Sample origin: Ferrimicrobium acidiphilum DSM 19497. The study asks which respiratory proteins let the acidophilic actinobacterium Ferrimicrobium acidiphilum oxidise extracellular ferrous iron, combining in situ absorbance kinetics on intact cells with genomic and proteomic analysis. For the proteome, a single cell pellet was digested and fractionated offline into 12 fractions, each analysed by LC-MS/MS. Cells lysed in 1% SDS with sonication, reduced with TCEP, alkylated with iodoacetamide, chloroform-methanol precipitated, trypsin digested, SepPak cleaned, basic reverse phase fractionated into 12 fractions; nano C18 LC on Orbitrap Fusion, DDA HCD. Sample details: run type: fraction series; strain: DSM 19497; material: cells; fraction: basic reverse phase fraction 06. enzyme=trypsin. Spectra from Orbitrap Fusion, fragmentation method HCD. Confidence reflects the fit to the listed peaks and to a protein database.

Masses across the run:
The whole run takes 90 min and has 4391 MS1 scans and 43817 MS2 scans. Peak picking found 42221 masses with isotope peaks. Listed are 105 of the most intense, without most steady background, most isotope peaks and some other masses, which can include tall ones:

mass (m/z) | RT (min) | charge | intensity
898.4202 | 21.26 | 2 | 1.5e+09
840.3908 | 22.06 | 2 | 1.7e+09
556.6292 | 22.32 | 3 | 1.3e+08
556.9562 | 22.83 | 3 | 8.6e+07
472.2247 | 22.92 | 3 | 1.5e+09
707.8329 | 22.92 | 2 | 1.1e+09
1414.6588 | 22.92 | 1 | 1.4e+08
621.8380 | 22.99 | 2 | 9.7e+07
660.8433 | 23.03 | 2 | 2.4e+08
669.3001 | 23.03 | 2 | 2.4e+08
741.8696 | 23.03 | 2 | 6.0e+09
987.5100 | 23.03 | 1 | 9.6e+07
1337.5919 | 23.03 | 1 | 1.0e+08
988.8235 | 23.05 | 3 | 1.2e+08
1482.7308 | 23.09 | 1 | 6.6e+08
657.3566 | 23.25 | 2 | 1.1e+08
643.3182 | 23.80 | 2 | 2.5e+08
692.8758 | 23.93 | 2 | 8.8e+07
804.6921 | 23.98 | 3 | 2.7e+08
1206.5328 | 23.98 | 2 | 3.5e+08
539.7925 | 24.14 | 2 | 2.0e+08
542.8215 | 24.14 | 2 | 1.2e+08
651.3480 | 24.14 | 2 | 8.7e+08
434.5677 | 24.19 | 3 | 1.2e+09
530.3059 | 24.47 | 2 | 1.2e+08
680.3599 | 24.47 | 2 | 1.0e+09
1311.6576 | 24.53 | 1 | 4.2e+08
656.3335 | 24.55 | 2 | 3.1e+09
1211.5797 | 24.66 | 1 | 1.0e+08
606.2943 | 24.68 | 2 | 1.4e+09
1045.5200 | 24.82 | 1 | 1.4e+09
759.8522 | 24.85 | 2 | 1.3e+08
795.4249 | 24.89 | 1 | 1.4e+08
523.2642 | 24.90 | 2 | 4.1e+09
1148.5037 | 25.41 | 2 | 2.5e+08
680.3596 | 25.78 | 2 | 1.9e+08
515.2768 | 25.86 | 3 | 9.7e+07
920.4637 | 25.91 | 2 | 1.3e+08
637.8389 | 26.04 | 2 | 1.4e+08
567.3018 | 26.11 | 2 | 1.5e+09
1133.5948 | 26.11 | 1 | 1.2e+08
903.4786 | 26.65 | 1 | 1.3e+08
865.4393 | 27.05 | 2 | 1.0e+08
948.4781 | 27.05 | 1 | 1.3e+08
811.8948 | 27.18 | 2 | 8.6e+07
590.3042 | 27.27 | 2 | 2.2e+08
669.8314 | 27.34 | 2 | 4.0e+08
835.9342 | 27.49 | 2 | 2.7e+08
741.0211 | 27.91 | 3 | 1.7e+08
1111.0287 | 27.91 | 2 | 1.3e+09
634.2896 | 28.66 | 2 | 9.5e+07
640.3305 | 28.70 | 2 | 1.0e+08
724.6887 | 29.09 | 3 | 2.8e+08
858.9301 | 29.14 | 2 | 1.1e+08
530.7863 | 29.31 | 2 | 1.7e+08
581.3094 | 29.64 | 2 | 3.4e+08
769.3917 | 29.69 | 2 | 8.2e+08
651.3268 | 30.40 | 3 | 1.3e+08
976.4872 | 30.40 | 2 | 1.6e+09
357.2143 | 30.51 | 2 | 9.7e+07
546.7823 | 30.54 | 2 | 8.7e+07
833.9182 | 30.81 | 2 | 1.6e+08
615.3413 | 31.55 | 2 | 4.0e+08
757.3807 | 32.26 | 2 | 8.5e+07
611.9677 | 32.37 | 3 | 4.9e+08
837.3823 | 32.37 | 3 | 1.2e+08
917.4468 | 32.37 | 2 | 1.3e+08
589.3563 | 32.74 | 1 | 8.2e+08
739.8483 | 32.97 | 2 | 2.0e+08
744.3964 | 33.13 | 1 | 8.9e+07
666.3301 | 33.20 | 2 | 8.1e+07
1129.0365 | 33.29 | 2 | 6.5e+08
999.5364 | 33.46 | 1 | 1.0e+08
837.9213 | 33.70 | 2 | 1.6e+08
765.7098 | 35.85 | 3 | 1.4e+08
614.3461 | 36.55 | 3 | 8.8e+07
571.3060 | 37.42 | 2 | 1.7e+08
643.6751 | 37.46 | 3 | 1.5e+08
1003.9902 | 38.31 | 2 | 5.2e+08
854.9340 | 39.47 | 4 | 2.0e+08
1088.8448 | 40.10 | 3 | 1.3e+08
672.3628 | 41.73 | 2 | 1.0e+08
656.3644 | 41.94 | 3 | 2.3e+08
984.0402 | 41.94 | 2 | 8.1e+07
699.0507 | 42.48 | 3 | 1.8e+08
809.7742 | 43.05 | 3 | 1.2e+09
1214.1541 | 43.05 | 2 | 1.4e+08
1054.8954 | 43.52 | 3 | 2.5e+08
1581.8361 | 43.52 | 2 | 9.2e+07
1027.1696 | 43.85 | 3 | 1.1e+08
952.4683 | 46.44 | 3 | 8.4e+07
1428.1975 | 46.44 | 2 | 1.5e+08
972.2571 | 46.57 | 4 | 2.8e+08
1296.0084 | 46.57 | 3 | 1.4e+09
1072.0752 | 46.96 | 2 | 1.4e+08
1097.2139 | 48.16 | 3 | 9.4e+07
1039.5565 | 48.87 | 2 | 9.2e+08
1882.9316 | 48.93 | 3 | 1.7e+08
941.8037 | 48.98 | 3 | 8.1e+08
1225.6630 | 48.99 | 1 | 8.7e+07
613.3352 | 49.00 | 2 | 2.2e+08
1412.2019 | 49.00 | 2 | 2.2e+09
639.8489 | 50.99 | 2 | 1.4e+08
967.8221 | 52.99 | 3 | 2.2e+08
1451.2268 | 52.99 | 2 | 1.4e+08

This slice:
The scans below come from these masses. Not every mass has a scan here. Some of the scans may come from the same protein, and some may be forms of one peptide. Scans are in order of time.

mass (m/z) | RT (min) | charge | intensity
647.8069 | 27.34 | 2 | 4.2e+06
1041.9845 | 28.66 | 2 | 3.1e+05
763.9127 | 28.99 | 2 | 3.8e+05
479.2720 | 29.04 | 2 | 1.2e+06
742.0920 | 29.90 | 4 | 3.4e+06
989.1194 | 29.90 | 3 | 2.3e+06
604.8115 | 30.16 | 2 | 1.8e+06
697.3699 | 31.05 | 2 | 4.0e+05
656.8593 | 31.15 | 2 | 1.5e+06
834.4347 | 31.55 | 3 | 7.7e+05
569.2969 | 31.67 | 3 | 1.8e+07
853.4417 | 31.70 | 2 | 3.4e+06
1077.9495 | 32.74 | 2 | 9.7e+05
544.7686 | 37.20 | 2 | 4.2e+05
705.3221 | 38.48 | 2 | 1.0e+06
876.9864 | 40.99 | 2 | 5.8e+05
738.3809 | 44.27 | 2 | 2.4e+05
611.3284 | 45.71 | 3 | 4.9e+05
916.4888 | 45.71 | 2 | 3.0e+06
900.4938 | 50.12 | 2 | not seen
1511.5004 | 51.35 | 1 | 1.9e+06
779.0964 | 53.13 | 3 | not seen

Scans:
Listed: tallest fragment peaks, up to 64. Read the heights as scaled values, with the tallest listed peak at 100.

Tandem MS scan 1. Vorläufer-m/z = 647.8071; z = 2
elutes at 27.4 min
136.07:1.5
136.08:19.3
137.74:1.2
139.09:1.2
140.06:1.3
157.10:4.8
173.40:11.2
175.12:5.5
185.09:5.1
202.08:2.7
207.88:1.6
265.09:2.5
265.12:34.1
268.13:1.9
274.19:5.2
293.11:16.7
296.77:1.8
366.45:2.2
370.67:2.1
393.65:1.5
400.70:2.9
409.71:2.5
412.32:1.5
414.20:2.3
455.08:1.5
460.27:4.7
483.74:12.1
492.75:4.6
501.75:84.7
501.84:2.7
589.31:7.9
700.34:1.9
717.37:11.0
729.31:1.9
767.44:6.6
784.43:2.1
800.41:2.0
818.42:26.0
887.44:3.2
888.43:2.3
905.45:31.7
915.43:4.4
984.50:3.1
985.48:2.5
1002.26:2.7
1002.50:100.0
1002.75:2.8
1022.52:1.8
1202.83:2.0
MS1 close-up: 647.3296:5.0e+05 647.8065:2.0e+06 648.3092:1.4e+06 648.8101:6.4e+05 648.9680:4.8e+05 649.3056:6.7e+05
Likeliest peptide: YEPSTQEWVR, probability 0.99
From: Putative nitroreductase (FEAC_26080, A0A0D8FQU7)
Peak annotations: 1002.50 [y8]; 501.75 [y8++]; 265.12 [a2]; 905.45 [y7]; 818.42 [y6]; 136.08 [immonium Y]; 293.11 [b2]; 717.37 [y5]; 589.31 [y4]; 175.12 [y1]; 274.19 [y2]; 185.09 [PS internal]; 157.10 [PS-CO internal]; 460.27 [y3]; 492.75 [y8-H2O++]; 887.44 [y7-H2O]; 400.70 [y6-H2O++]; 409.71 [y6++]; 985.48 [y8-NH3]; 888.43 [y7-NH3]; 414.20 [PSTQ internal]; 800.41 [y6-H2O]; 700.34 [y5-NH3]

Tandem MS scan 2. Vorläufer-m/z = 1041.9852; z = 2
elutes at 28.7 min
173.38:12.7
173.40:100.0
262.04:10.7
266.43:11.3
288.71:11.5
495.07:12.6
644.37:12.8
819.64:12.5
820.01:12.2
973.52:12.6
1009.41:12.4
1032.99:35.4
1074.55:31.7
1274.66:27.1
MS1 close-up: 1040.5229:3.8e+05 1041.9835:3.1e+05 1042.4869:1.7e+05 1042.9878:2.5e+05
Likeliest peptide: EYEYSHSITVSPDSELAR, probability 0.60 / something else, probability 0.40
From: Putative glutamine amidotransferasec (FEAC_25160, A0A0D8FS27), if the peptide is right
Peak annotations: 1032.99 [precursor-H2O++]; 1074.55 [y10]; 1274.66 [y12]; 1009.41 [b8]

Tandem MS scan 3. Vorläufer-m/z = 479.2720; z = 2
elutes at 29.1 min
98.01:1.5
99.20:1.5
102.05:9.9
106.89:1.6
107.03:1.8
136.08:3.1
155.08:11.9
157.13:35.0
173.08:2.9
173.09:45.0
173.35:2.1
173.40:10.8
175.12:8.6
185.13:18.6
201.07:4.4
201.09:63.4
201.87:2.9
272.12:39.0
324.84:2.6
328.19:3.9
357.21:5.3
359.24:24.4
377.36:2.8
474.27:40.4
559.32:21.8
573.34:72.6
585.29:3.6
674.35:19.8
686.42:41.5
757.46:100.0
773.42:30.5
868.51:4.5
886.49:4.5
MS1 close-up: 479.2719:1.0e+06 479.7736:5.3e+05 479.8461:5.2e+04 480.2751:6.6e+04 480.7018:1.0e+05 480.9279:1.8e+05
Likeliest peptide: AEALVDLAR, probability 0.99
From: UvrABC system protein C (uvrC, A0A0D8FUS6)
Peak annotations: 757.46 [y7]; 573.34 [y5]; 201.09 [b2]; 173.09 [a2]; 686.42 [y6]; 474.27 [y4]; 272.12 [b3]; 157.13 [AL-CO internal]; 359.24 [y3]; 185.13 [AL internal]; 102.05 [immonium E]; 175.12 [y1]; 886.49 [y8]; 328.19 [LVD internal]

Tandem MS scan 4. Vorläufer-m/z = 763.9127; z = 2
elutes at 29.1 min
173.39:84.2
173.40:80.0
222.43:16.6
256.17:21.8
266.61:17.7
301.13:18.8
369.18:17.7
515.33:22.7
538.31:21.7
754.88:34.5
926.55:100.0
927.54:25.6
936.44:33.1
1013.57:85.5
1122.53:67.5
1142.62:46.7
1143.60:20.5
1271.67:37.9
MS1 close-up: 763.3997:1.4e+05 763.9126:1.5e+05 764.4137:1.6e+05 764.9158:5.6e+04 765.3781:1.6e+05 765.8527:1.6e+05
Likeliest peptide: AAIEESPSQVALVGR, probability 0.90
From: Pyridoxamine 5'-phosphate oxidase (FEAC_06560, A0A0D8FYM7)
Peak annotations: 926.55 [y9]; 1013.57 [y10]; 1142.62 [y11]; 1271.67 [y12]; 515.33 [y5]; 256.17 [b3]

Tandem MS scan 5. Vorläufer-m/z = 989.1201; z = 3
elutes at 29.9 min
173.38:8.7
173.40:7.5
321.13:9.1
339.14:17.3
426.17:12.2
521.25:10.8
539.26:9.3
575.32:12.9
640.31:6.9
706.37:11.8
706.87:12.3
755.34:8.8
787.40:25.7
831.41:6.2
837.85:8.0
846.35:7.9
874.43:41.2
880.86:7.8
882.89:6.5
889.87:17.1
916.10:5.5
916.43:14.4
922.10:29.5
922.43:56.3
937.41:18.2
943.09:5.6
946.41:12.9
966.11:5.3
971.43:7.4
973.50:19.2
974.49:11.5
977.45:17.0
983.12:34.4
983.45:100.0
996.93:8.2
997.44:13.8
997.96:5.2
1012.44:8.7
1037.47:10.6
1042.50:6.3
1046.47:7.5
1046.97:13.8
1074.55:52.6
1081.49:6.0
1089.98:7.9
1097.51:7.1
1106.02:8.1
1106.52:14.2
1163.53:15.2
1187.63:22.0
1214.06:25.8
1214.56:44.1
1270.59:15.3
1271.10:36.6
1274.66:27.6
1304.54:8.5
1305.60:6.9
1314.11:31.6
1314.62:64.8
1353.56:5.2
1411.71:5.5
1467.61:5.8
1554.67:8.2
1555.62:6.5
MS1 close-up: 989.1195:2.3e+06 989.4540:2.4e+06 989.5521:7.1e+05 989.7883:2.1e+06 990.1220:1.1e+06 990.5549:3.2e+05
Likeliest peptide: SNHSLTDQEYEYSHSITVSPDSELAR, probability 0.99
From: Putative glutamine amidotransferasec (FEAC_25160, A0A0D8FS27)
Peak annotations: 983.45 [precursor-NH3+++]; 1314.62 [y23++ isotope]; 922.43 [y24+++ isotope]; 1074.55 [y10]; 1214.56 [y21++ isotope]; 874.43 [y8]; 1271.10 [y22++ isotope]; 983.12 [precursor-H2O+++]; 1314.11 [y23++]; 922.10 [y24+++]; 1274.66 [y12]; 1214.06 [y21++]; 787.40 [y7]; 1187.63 [y11]; 973.50 [y9]; 937.41 [b16-H2O++]; 339.14 [b3]; 889.87 [b15++]; 1270.59 [y22++]; 1163.53 [y20++]; 1106.52 [y19++ isotope]; 997.44 [b17++ isotope]; 1046.97 [b18++ isotope]; 575.32 [y5]; 946.41 [b16++]; 706.87 [y13++ isotope]; 426.17 [b4]; 706.37 [y13++]; 521.25 [b5-H2O]; 1037.47 [b18-H2O++]; 539.26 [b5]; 321.13 [b3-H2O]; 755.34 [b7]; 1012.44 [b9]; 1304.54 [b11]; 996.93 [b17++]; 1106.02 [y19++]; 846.35 [b14++]; 1089.98 [b19++]; 880.86 [b15-H2O++]; 1046.47 [b18++]; 1097.51 [y19-NH3++]; 640.31 [b6]; 1305.60 [y23-NH3++]; 831.41 [y15++]; 1467.61 [b12]; 1411.71 [y13]

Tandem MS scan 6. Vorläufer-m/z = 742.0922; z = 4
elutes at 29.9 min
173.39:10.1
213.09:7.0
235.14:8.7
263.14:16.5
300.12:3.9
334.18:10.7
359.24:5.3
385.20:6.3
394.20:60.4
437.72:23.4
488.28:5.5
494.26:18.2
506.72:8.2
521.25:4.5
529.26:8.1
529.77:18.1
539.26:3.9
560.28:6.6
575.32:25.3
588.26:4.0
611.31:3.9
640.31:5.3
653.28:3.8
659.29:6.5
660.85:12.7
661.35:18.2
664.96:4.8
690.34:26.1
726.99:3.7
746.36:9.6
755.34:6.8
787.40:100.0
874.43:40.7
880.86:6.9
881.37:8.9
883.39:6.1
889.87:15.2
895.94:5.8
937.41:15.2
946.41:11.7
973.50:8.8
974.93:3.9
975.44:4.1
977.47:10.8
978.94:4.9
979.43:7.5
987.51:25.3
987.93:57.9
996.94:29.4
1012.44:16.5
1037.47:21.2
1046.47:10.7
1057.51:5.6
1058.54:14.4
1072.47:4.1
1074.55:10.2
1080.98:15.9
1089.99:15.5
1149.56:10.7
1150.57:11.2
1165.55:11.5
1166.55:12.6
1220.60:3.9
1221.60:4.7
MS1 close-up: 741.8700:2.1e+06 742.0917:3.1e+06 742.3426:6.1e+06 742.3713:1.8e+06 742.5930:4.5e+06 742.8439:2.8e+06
Same neutral mass as scan 5, at another charge and at about the same time. The peaks in common include scan 5's b17++, b18++, b19++, y5, y7, y8, y9 and y10.
Likeliest peptide: SNHSLTDQEYEYSHSITVSPDSELAR, probability 0.99
From: Putative glutamine amidotransferasec (FEAC_25160, A0A0D8FS27)
Peak annotations: 787.40 [y7]; 394.20 [y7++]; 987.93 [b17-H2O++]; 874.43 [y8]; 996.94 [b17++]; 690.34 [y6]; 575.32 [y5]; 437.72 [y8++]; 1037.47 [b18-H2O++]; 1012.44 [b9]; 1080.98 [b19-H2O++]; 1089.99 [b19++]; 889.87 [b15++]; 937.41 [b16-H2O++]; 946.41 [b16++]; 977.47 [y17++]; 1046.47 [b18++]; 1074.55 [y10]; 881.37 [b15-H2O++ isotope]; 973.50 [y9]; 506.72 [b9++]; 529.26 [y10-NH3++]; 213.09 [PD internal]; 880.86 [b15-H2O++]; 755.34 [b7]; 385.20 [y7-H2O++]; 883.39 [b8]; 895.94 [y16++]; 1057.51 [y10-NH3]; 488.28 [y4]; 640.31 [b6]; 359.24 [y3]; 664.96 [b17+++]; 521.25 [b5-H2O]; 588.26 [b10++]; 539.26 [b5]; 300.12 [SPD internal]; 726.99 [b19+++]

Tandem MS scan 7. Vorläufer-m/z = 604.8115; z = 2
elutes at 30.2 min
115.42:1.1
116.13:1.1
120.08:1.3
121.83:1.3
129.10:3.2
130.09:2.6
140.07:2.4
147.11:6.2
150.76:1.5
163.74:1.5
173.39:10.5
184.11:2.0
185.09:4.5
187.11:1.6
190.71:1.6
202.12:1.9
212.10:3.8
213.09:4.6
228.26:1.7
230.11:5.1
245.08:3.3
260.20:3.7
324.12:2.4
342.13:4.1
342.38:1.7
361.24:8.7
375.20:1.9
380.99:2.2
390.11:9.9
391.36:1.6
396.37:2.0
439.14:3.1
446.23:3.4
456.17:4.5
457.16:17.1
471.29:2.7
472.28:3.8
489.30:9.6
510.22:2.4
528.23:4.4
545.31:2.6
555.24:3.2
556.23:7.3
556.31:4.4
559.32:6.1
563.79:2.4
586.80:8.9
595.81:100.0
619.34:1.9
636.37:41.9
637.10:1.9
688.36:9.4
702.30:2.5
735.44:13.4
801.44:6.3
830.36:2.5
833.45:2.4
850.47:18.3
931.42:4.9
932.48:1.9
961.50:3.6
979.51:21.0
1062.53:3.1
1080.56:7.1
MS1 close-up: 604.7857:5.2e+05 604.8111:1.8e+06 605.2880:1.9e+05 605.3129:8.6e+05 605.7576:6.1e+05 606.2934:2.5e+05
Likeliest peptide: unassigned
Seems to contain ions of: EMM[Oxidation]LELAAER [z=2] - 375.20 [y3]; 446.23 [y4]; 559.32 [y5]; 688.36 [y6]; 801.44 [y7]

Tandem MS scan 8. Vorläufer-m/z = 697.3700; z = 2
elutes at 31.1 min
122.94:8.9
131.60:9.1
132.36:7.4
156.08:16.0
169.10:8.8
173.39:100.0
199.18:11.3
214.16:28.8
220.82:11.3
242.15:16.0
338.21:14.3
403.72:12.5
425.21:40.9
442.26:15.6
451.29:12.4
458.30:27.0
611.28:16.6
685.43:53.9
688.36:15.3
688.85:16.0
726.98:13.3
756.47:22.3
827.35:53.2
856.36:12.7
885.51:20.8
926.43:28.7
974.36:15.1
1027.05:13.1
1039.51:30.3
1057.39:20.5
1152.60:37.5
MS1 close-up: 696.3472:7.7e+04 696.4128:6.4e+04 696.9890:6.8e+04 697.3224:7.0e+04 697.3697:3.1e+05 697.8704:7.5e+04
Likeliest peptide: QILLVTDGEPTAH, probability 0.99
From: VWFA domain-containing protein (FEAC_18880, A0A0D8FTX2)
Peak annotations: 827.35 [y8]; 425.21 [y4]; 1152.60 [y11]; 1039.51 [y10]; 214.16 [a2]; 926.43 [y9]; 611.28 [y6]; 156.08 [y1]; 242.15 [b2]; 688.85 [precursor-NH3++]; 688.36 [precursor-H2O++]; 338.21 [b3-NH3]; 451.29 [b4-NH3]

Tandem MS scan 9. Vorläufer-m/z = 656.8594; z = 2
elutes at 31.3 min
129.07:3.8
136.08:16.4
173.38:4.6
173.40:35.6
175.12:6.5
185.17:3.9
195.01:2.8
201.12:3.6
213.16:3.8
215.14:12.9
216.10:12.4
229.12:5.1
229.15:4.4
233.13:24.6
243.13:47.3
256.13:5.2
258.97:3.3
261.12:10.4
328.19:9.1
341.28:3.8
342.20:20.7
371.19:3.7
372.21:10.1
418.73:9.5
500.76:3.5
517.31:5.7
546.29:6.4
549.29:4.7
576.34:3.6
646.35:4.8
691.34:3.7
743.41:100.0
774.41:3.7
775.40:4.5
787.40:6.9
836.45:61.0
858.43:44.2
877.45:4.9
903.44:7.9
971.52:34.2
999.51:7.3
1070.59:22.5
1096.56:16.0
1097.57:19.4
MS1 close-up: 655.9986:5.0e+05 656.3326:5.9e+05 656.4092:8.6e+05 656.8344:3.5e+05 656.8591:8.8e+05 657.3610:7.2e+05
Likeliest peptide: LEVLDPETAAVR, probability 0.99
From: Ribosome hibernation promoting factor (hpf, A0A0D8FUW9)
Peak annotations: 743.41 [y7]; 243.13 [b2]; 858.43 [y8]; 971.52 [y9]; 1070.59 [y10]; 342.20 [b3]; 215.14 [a2]; 372.21 [y7++]; 328.19 [VLD internal]; 175.12 [y1]; 517.31 [y5]; 229.12 [EV internal]; 646.35 [y6]; 185.17 [VL-CO internal]; 213.16 [VL internal]; 201.12 [EV-CO internal]

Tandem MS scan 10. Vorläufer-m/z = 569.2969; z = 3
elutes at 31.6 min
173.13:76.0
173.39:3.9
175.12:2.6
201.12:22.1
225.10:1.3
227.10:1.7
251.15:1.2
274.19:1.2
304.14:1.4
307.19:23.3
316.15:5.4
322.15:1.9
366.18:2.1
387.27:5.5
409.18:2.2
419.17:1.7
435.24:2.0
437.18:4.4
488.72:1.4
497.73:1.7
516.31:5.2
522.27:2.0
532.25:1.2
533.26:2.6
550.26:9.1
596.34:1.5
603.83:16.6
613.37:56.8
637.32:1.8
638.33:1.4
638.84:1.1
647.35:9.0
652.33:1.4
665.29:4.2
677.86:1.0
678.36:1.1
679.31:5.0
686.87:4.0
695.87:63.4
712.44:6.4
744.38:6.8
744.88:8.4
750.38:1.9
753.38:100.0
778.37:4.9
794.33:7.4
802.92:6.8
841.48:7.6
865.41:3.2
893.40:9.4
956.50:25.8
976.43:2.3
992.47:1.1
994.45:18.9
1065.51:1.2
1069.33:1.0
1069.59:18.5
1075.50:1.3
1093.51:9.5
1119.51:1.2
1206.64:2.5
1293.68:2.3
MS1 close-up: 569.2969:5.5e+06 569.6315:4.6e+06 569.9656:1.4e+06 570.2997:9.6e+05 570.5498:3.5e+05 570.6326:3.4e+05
Likeliest peptide: TVDPSHLDEVPQ[Deamidated]IVR, probability 0.99
From: Ribosome hibernation promoting factor (hpf, A0A0D8FUW9)
Peak annotations: 753.38 [y13++]; 173.13 [a2]; 695.87 [y12++]; 613.37 [y5]; 956.50 [y8]; 307.19 [y5++]; 201.12 [b2]; 994.45 [b9]; 1069.59 [y9]; 603.83 [y10++]; 1093.51 [b10]; 550.26 [PSHLD internal]; 647.35 [y11++]; 744.88 [y13-NH3++]; 841.48 [y7]; 744.38 [y13-H2O++]; 802.92 [y14++]; 712.44 [y6]; 387.27 [y3]; 316.15 [b3]; 516.31 [y4]; 679.31 [PSHLDE internal]; 437.18 [DPSH internal]; 686.87 [y12-H2O++]; 865.41 [b8]; 175.12 [y1]; 1206.64 [y10]; 976.43 [b9-H2O]; 1293.68 [y11]; 366.18 [HLD internal]; 435.24 [PSHL internal]; 322.15 [PSH internal]; 750.38 [b7]; 227.10 [PQ[Deamidated] internal]; 497.73 [b9++]; 596.34 [y5-NH3]; 304.14 [PSH-H2O internal]; 488.72 [b9-H2O++]; 638.33 [y11-H2O++]; 225.10 [SH internal]; 1075.50 [b10-H2O]; 251.15 [HL internal]; 274.19 [y2]

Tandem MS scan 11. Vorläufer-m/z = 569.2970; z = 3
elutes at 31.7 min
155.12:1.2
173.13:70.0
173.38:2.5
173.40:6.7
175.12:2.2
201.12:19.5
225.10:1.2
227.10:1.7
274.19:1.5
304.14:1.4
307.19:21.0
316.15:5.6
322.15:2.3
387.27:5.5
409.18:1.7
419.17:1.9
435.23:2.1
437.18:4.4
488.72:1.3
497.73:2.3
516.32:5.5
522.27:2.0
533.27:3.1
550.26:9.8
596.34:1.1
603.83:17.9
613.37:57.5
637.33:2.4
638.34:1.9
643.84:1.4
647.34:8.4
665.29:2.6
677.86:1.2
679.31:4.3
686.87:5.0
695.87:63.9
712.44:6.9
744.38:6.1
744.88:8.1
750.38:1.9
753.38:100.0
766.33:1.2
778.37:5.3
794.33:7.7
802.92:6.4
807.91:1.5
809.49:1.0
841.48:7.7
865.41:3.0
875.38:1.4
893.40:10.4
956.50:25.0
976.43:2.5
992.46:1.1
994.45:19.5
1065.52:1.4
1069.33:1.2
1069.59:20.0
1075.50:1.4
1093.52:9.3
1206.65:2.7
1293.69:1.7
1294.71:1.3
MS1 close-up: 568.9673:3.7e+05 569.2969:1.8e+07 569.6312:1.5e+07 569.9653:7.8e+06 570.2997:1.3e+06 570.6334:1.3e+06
Same precursor as scan 10 and at about the same time. Shared peaks include scan 10's y9, y10, y10++, y11, y11++, y12++, y13++ and y14++.
Likeliest peptide: TVDPSHLDEVPQ[Deamidated]IVR, probability 0.99
From: Ribosome hibernation promoting factor (hpf, A0A0D8FUW9)
Peak annotations: 753.38 [y13++]; 173.13 [a2]; 695.87 [y12++]; 613.37 [y5]; 956.50 [y8]; 307.19 [y5++]; 1069.59 [y9]; 994.45 [b9]; 201.12 [b2]; 603.83 [y10++]; 550.26 [PSHLD internal]; 1093.52 [b10]; 647.34 [y11++]; 744.88 [y13-H2O++ isotope]; 841.48 [y7]; 712.44 [y6]; 802.92 [y14++]; 744.38 [y13-H2O++]; 316.15 [b3]; 516.32 [y4]; 387.27 [y3]; 686.87 [y12-H2O++]; 437.18 [DPSH internal]; 679.31 [PSHLDE internal]; 865.41 [b8]; 1206.65 [y10]; 976.43 [b9-H2O]; 497.73 [b9++]; 322.15 [PSH internal]; 175.12 [y1]; 435.23 [PSHL internal]; 750.38 [b7]; 638.34 [y11-H2O++]; 227.10 [PQ[Deamidated] internal]; 1293.69 [y11]; 274.19 [y2]; 304.14 [PSH-H2O internal]; 1075.50 [b10-H2O]; 1065.52 [a10]; 488.72 [b9-H2O++]; 225.10 [SH internal]; 596.34 [y5-NH3]

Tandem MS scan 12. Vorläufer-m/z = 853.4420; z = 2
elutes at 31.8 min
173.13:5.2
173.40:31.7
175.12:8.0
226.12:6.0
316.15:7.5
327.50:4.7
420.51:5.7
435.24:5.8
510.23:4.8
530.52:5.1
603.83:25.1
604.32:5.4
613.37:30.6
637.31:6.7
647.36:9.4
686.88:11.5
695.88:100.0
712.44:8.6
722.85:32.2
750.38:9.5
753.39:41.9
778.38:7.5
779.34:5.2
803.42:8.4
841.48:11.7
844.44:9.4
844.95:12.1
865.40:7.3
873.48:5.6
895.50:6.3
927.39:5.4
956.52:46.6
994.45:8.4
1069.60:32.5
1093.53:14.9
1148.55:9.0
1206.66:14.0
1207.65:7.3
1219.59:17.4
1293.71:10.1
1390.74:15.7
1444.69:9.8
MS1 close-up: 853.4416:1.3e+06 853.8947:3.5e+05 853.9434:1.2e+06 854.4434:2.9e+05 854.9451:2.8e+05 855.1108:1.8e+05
Same neutral mass as scan 11, in a different charge state and at about the same time. The peaks in common include scan 11's y8, y9, y10, y10++, y11, y11++, y12++ and y13++.
Likeliest peptide: TVDPSHLDEVPQ[Deamidated]IVR, probability 0.95
From: Ribosome hibernation promoting factor (hpf, A0A0D8FUW9)
Peak annotations: 695.88 [y12++]; 956.52 [y8]; 753.39 [y13++]; 1069.60 [y9]; 613.37 [y5]; 603.83 [y10++]; 1390.74 [y12]; 1093.53 [b10]; 1206.66 [y10]; 844.95 [precursor-NH3++]; 841.48 [y7]; 686.88 [y12-H2O++]; 1293.71 [y11]; 750.38 [b7]; 844.44 [precursor-H2O++]; 647.36 [y11++]; 712.44 [y6]; 994.45 [b9]; 175.12 [y1]; 316.15 [b3]; 865.40 [b8]; 637.31 [b6]; 435.24 [PSHL internal]; 173.13 [a2]

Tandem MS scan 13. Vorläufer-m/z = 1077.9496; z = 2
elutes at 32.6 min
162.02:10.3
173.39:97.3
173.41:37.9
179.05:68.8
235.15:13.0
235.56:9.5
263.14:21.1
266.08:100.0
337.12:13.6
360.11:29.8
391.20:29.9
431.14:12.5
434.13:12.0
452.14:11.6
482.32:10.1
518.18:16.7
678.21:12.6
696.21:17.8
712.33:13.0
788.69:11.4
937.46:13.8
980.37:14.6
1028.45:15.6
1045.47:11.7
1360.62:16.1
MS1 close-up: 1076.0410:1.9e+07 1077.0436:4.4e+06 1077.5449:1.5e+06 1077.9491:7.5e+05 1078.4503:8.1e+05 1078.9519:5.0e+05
Likeliest peptide: YVQYGTTSQFGGAVDEDASC[Carbamidomethyl], probability 0.99
From: Uncharacterized protein (FEAC_00480, A0A0D8FXQ7)
Peak annotations: 266.08 [y2]; 179.05 [y1]; 391.20 [b3]; 360.11 [DED internal]; 263.14 [b2]; 696.21 [y6]; 1360.62 [b13]; 980.37 [y10]; 337.12 [y3]; 235.15 [a2]; 712.33 [b6]; 678.21 [y6-H2O]; 431.14 [DEDA internal]; 434.13 [y4-H2O]; 452.14 [y4]

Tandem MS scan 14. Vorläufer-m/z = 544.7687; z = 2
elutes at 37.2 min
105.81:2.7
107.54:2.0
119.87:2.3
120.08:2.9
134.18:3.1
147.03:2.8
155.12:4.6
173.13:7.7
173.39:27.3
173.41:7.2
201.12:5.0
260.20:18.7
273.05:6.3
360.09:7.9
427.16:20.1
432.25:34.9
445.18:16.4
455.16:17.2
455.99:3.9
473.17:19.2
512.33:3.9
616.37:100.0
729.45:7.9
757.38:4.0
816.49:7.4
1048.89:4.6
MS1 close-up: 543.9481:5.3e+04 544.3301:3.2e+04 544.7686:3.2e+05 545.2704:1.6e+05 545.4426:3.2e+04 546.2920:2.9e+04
Likeliest peptide: C[Pyro-carbamidomethyl]ESIAIGDLK, probability 0.75 / something else, probability 0.25
From: D-arabitol-phosphate dehydrogenase (FEAC_14390, A0A0D8FX06), if the peptide is right
Peak annotations: 616.37 [y6]; 432.25 [y4]; 473.17 [b4]; 260.20 [y2]; 455.16 [b4-H2O]; 445.18 [a4]; 360.09 [b3]; 729.45 [y7]; 173.13 [SI-CO internal]; 816.49 [y8]; 273.05 [b2]; 201.12 [SI internal]

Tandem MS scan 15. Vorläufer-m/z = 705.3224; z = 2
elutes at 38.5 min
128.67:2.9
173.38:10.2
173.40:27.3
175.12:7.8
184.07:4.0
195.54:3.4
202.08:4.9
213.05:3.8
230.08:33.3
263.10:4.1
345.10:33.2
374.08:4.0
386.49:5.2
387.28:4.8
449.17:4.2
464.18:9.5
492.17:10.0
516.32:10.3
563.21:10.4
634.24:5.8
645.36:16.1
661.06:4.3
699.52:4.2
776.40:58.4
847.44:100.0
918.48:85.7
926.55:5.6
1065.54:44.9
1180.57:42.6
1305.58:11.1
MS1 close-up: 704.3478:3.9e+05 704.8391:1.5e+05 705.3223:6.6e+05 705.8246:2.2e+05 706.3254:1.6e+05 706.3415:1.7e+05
Likeliest peptide: NDDFAAMEEVLR, probability 0.99
From: UvrABC system protein C (uvrC, A0A0D8FUS6)
Peak annotations: 847.44 [y7]; 918.48 [y8]; 776.40 [y6]; 1065.54 [y9]; 1180.57 [y10]; 230.08 [b2]; 345.10 [b3]; 645.36 [y5]; 563.21 [b5]; 516.32 [y4]; 492.17 [b4]; 464.18 [a4]; 175.12 [y1]; 634.24 [b6]; 202.08 [a2]; 449.17 [DDFA internal]; 263.10 [DF internal]; 213.05 [b2-NH3]

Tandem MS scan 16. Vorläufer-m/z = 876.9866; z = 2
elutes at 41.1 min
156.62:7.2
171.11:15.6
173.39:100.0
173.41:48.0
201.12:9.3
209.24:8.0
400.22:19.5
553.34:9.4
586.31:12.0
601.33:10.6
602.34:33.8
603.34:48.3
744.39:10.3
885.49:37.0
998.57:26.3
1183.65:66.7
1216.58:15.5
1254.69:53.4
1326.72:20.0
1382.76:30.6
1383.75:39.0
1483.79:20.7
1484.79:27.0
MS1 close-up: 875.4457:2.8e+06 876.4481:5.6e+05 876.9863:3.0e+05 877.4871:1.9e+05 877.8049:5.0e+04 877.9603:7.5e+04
Likeliest peptide: VAVTGAAGQISYSLLFR, probability 0.90
From: Malate dehydrogenase (mdh, A0A0D8FV66)
Peak annotations: 1183.65 [y10]; 1254.69 [y11]; 885.49 [y7]; 1382.76 [y13]; 1484.79 [y14 isotope]; 998.57 [y8]; 1483.79 [y14]; 171.11 [b2]

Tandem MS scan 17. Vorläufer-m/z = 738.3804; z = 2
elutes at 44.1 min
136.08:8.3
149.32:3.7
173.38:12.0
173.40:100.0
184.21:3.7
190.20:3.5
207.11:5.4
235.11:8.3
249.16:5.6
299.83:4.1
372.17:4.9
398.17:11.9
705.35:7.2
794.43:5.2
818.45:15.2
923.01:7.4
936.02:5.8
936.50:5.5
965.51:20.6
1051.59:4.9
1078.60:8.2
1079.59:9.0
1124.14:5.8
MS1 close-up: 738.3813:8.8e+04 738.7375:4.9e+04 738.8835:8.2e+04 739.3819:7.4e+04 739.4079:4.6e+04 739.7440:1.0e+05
Likeliest peptide: SFYLFINSLTDR, probability 0.90
From: Ribosome hibernation promoting factor (hpf, A0A0D8FUW9)
Peak annotations: 965.51 [y8]; 818.45 [y7]; 398.17 [b3]; 235.11 [b2]; 136.08 [immonium Y]; 1078.60 [y9]; 705.35 [y6]; 207.11 [a2]

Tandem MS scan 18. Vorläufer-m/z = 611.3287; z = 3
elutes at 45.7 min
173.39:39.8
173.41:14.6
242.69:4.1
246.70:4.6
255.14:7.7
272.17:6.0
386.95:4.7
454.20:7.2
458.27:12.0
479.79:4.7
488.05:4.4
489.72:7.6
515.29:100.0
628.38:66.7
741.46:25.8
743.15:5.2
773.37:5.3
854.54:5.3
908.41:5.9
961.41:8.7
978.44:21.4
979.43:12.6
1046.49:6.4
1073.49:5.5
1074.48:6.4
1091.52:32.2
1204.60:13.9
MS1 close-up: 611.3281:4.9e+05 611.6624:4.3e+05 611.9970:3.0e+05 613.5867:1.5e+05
Likeliest peptide: VGFDGVNW[Dioxidation]ALLIGSVPR, probability 0.35 / something else, probability 0.65
From: Malate dehydrogenase (mdh, A0A0D8FV66), if the peptide is right
Peak annotations: 515.29 [y5]; 628.38 [y6]; 1091.52 [b10]; 741.46 [y7]; 978.44 [b9]; 1204.60 [b11]; 458.27 [y4]; 961.41 [b9-NH3]; 255.14 [y2-NH3]; 1074.48 [b10-NH3]; 272.17 [y2]; 1073.49 [b10-H2O]; 854.54 [y8]

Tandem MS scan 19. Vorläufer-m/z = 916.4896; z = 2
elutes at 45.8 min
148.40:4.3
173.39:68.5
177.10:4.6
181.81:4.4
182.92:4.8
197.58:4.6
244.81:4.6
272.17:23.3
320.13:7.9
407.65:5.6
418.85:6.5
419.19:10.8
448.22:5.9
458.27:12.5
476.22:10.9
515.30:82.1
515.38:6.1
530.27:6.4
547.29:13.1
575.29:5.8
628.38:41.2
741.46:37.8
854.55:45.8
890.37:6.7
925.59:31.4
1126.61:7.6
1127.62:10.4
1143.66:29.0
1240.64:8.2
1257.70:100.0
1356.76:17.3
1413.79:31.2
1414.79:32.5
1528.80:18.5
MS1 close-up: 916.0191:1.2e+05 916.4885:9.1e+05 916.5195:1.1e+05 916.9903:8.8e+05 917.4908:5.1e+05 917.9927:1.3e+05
Likeliest peptide: VGFDGVNW[Dioxidation]ALLIGSVPR, probability 0.90
From: Malate dehydrogenase (mdh, A0A0D8FV66)
Peak annotations: 1257.70 [y11]; 515.30 [y5]; 854.55 [y8]; 628.38 [y6]; 741.46 [y7]; 1414.79 [y13 isotope]; 925.59 [y9]; 1413.79 [y13]; 1143.66 [y10]; 272.17 [y2]; 1528.80 [y14]; 1356.76 [y12]; 547.29 [a6]; 458.27 [y4]; 476.22 [b5]; 419.19 [b4]; 1127.62 [y10-NH3 isotope]; 320.13 [GFD internal]; 1126.61 [y10-NH3]; 890.37 [b8-NH3]; 448.22 [a5]; 575.29 [b6]

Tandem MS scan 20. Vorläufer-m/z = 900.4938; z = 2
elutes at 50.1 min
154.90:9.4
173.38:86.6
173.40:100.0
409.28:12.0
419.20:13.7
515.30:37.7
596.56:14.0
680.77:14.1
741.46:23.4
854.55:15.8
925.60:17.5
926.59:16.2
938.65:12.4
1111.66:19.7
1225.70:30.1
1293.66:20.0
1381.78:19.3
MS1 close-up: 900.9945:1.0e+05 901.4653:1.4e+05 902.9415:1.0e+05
Against scan 19, the neutral mass is about 31.99 Da lighter. Recurring here: that scan's b4, y5, y7, y8 and y9. Shifted by that mass: scan 19's y10 to 1111.66, y11 to 1225.70, y13 to 1381.78.
Likeliest peptide: VGFDGVNWALLIGSVPR, probability 0.90
From: Malate dehydrogenase (mdh, A0A0D8FV66)
Peak annotations: 515.30 [y5]; 1225.70 [y11]; 741.46 [y7]; 1111.66 [y10]; 1381.78 [y13]; 925.60 [y9]; 854.55 [y8]; 419.20 [b4]

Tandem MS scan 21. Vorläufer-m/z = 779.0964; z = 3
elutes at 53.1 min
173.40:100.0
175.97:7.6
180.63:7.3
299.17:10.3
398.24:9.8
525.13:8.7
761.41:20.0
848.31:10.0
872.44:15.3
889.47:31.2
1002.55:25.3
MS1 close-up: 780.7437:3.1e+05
Likeliest peptide: GIQVVNVFFGGTLIQDLETVGK selected as M+1, probability 0.60 / something else, probability 0.40
From: Putative glutamine amidotransferasec (FEAC_25160, A0A0D8FS27), if the peptide is right
Peak annotations: 889.47 [y8]; 1002.55 [y9]; 761.41 [y7]; 872.44 [y8-NH3]; 299.17 [b3]; 398.24 [b4]

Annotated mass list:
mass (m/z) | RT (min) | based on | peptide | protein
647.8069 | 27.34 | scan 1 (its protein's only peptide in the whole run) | YEPSTQEWVR | Putative nitroreductase (A0A0D8FQU7) (rests on one peptide)
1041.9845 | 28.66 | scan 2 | EYEYSHSITVSPDSELAR (uncertain) | Putative glutamine amidotransferasec (A0A0D8FS27), if the peptide is right
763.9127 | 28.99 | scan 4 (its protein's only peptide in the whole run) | AAIEESPSQVALVGR | Pyridoxamine 5'-phosphate oxidase (A0A0D8FYM7) (rests on one peptide)
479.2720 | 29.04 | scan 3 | AEALVDLAR | uvrC
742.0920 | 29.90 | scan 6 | SNHSLTDQEYEYSHSITVSPDSELAR | Putative glutamine amidotransferasec (A0A0D8FS27)
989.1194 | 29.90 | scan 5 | SNHSLTDQEYEYSHSITVSPDSELAR | Putative glutamine amidotransferasec (A0A0D8FS27)
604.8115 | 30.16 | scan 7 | unassigned | -
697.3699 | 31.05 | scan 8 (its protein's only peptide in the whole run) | QILLVTDGEPTAH | VWFA domain-containing protein (A0A0D8FTX2) (rests on one peptide)
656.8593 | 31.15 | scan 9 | LEVLDPETAAVR | hpf
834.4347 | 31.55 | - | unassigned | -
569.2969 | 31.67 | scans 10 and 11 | TVDPSHLDEVPQ[Deamidated]IVR | hpf
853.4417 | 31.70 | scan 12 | TVDPSHLDEVPQ[Deamidated]IVR | hpf
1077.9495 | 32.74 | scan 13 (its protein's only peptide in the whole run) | YVQYGTTSQFGGAVDEDASC[Carbamidomethyl] | Uncharacterized protein (A0A0D8FXQ7) (rests on one peptide)
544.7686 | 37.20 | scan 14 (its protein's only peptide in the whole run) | C[Pyro-carbamidomethyl]ESIAIGDLK (uncertain) | D-arabitol-phosphate dehydrogenase (A0A0D8FX06), if the peptide is right (rests on one peptide)
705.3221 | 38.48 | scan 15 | NDDFAAMEEVLR | uvrC
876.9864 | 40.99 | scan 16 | VAVTGAAGQISYSLLFR | mdh
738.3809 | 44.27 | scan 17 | SFYLFINSLTDR | hpf
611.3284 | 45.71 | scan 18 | VGFDGVNW[Dioxidation]ALLIGSVPR (only a guess) | mdh, if the peptide is right
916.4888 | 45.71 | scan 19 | VGFDGVNW[Dioxidation]ALLIGSVPR | mdh
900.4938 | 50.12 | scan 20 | VGFDGVNWALLIGSVPR | mdh
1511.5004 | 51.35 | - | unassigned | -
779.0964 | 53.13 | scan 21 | GIQVVNVFFGGTLIQDLETVGK selected as M+1 (uncertain) | Putative glutamine amidotransferasec (A0A0D8FS27), if the peptide is right

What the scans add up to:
- Scans 3 and 15: 2 peptides of UvrABC system protein C (uvrC, A0A0D8FUS6). These scans cover residues 380-388 and 439-450 of its 626 residues.
- Scans 9, 10, 11, 12 and 17: 3 peptides of Ribosome hibernation promoting factor (hpf, A0A0D8FUW9). These scans cover residues 110-124, 130-141 and 148-159 of its 183 residues.
- Scans 16, 19 and 20: 2 peptides of Malate dehydrogenase (mdh, A0A0D8FV66). These scans cover residues 7-23 and 76-92 of its 327 residues. Scan 18 may belong here too.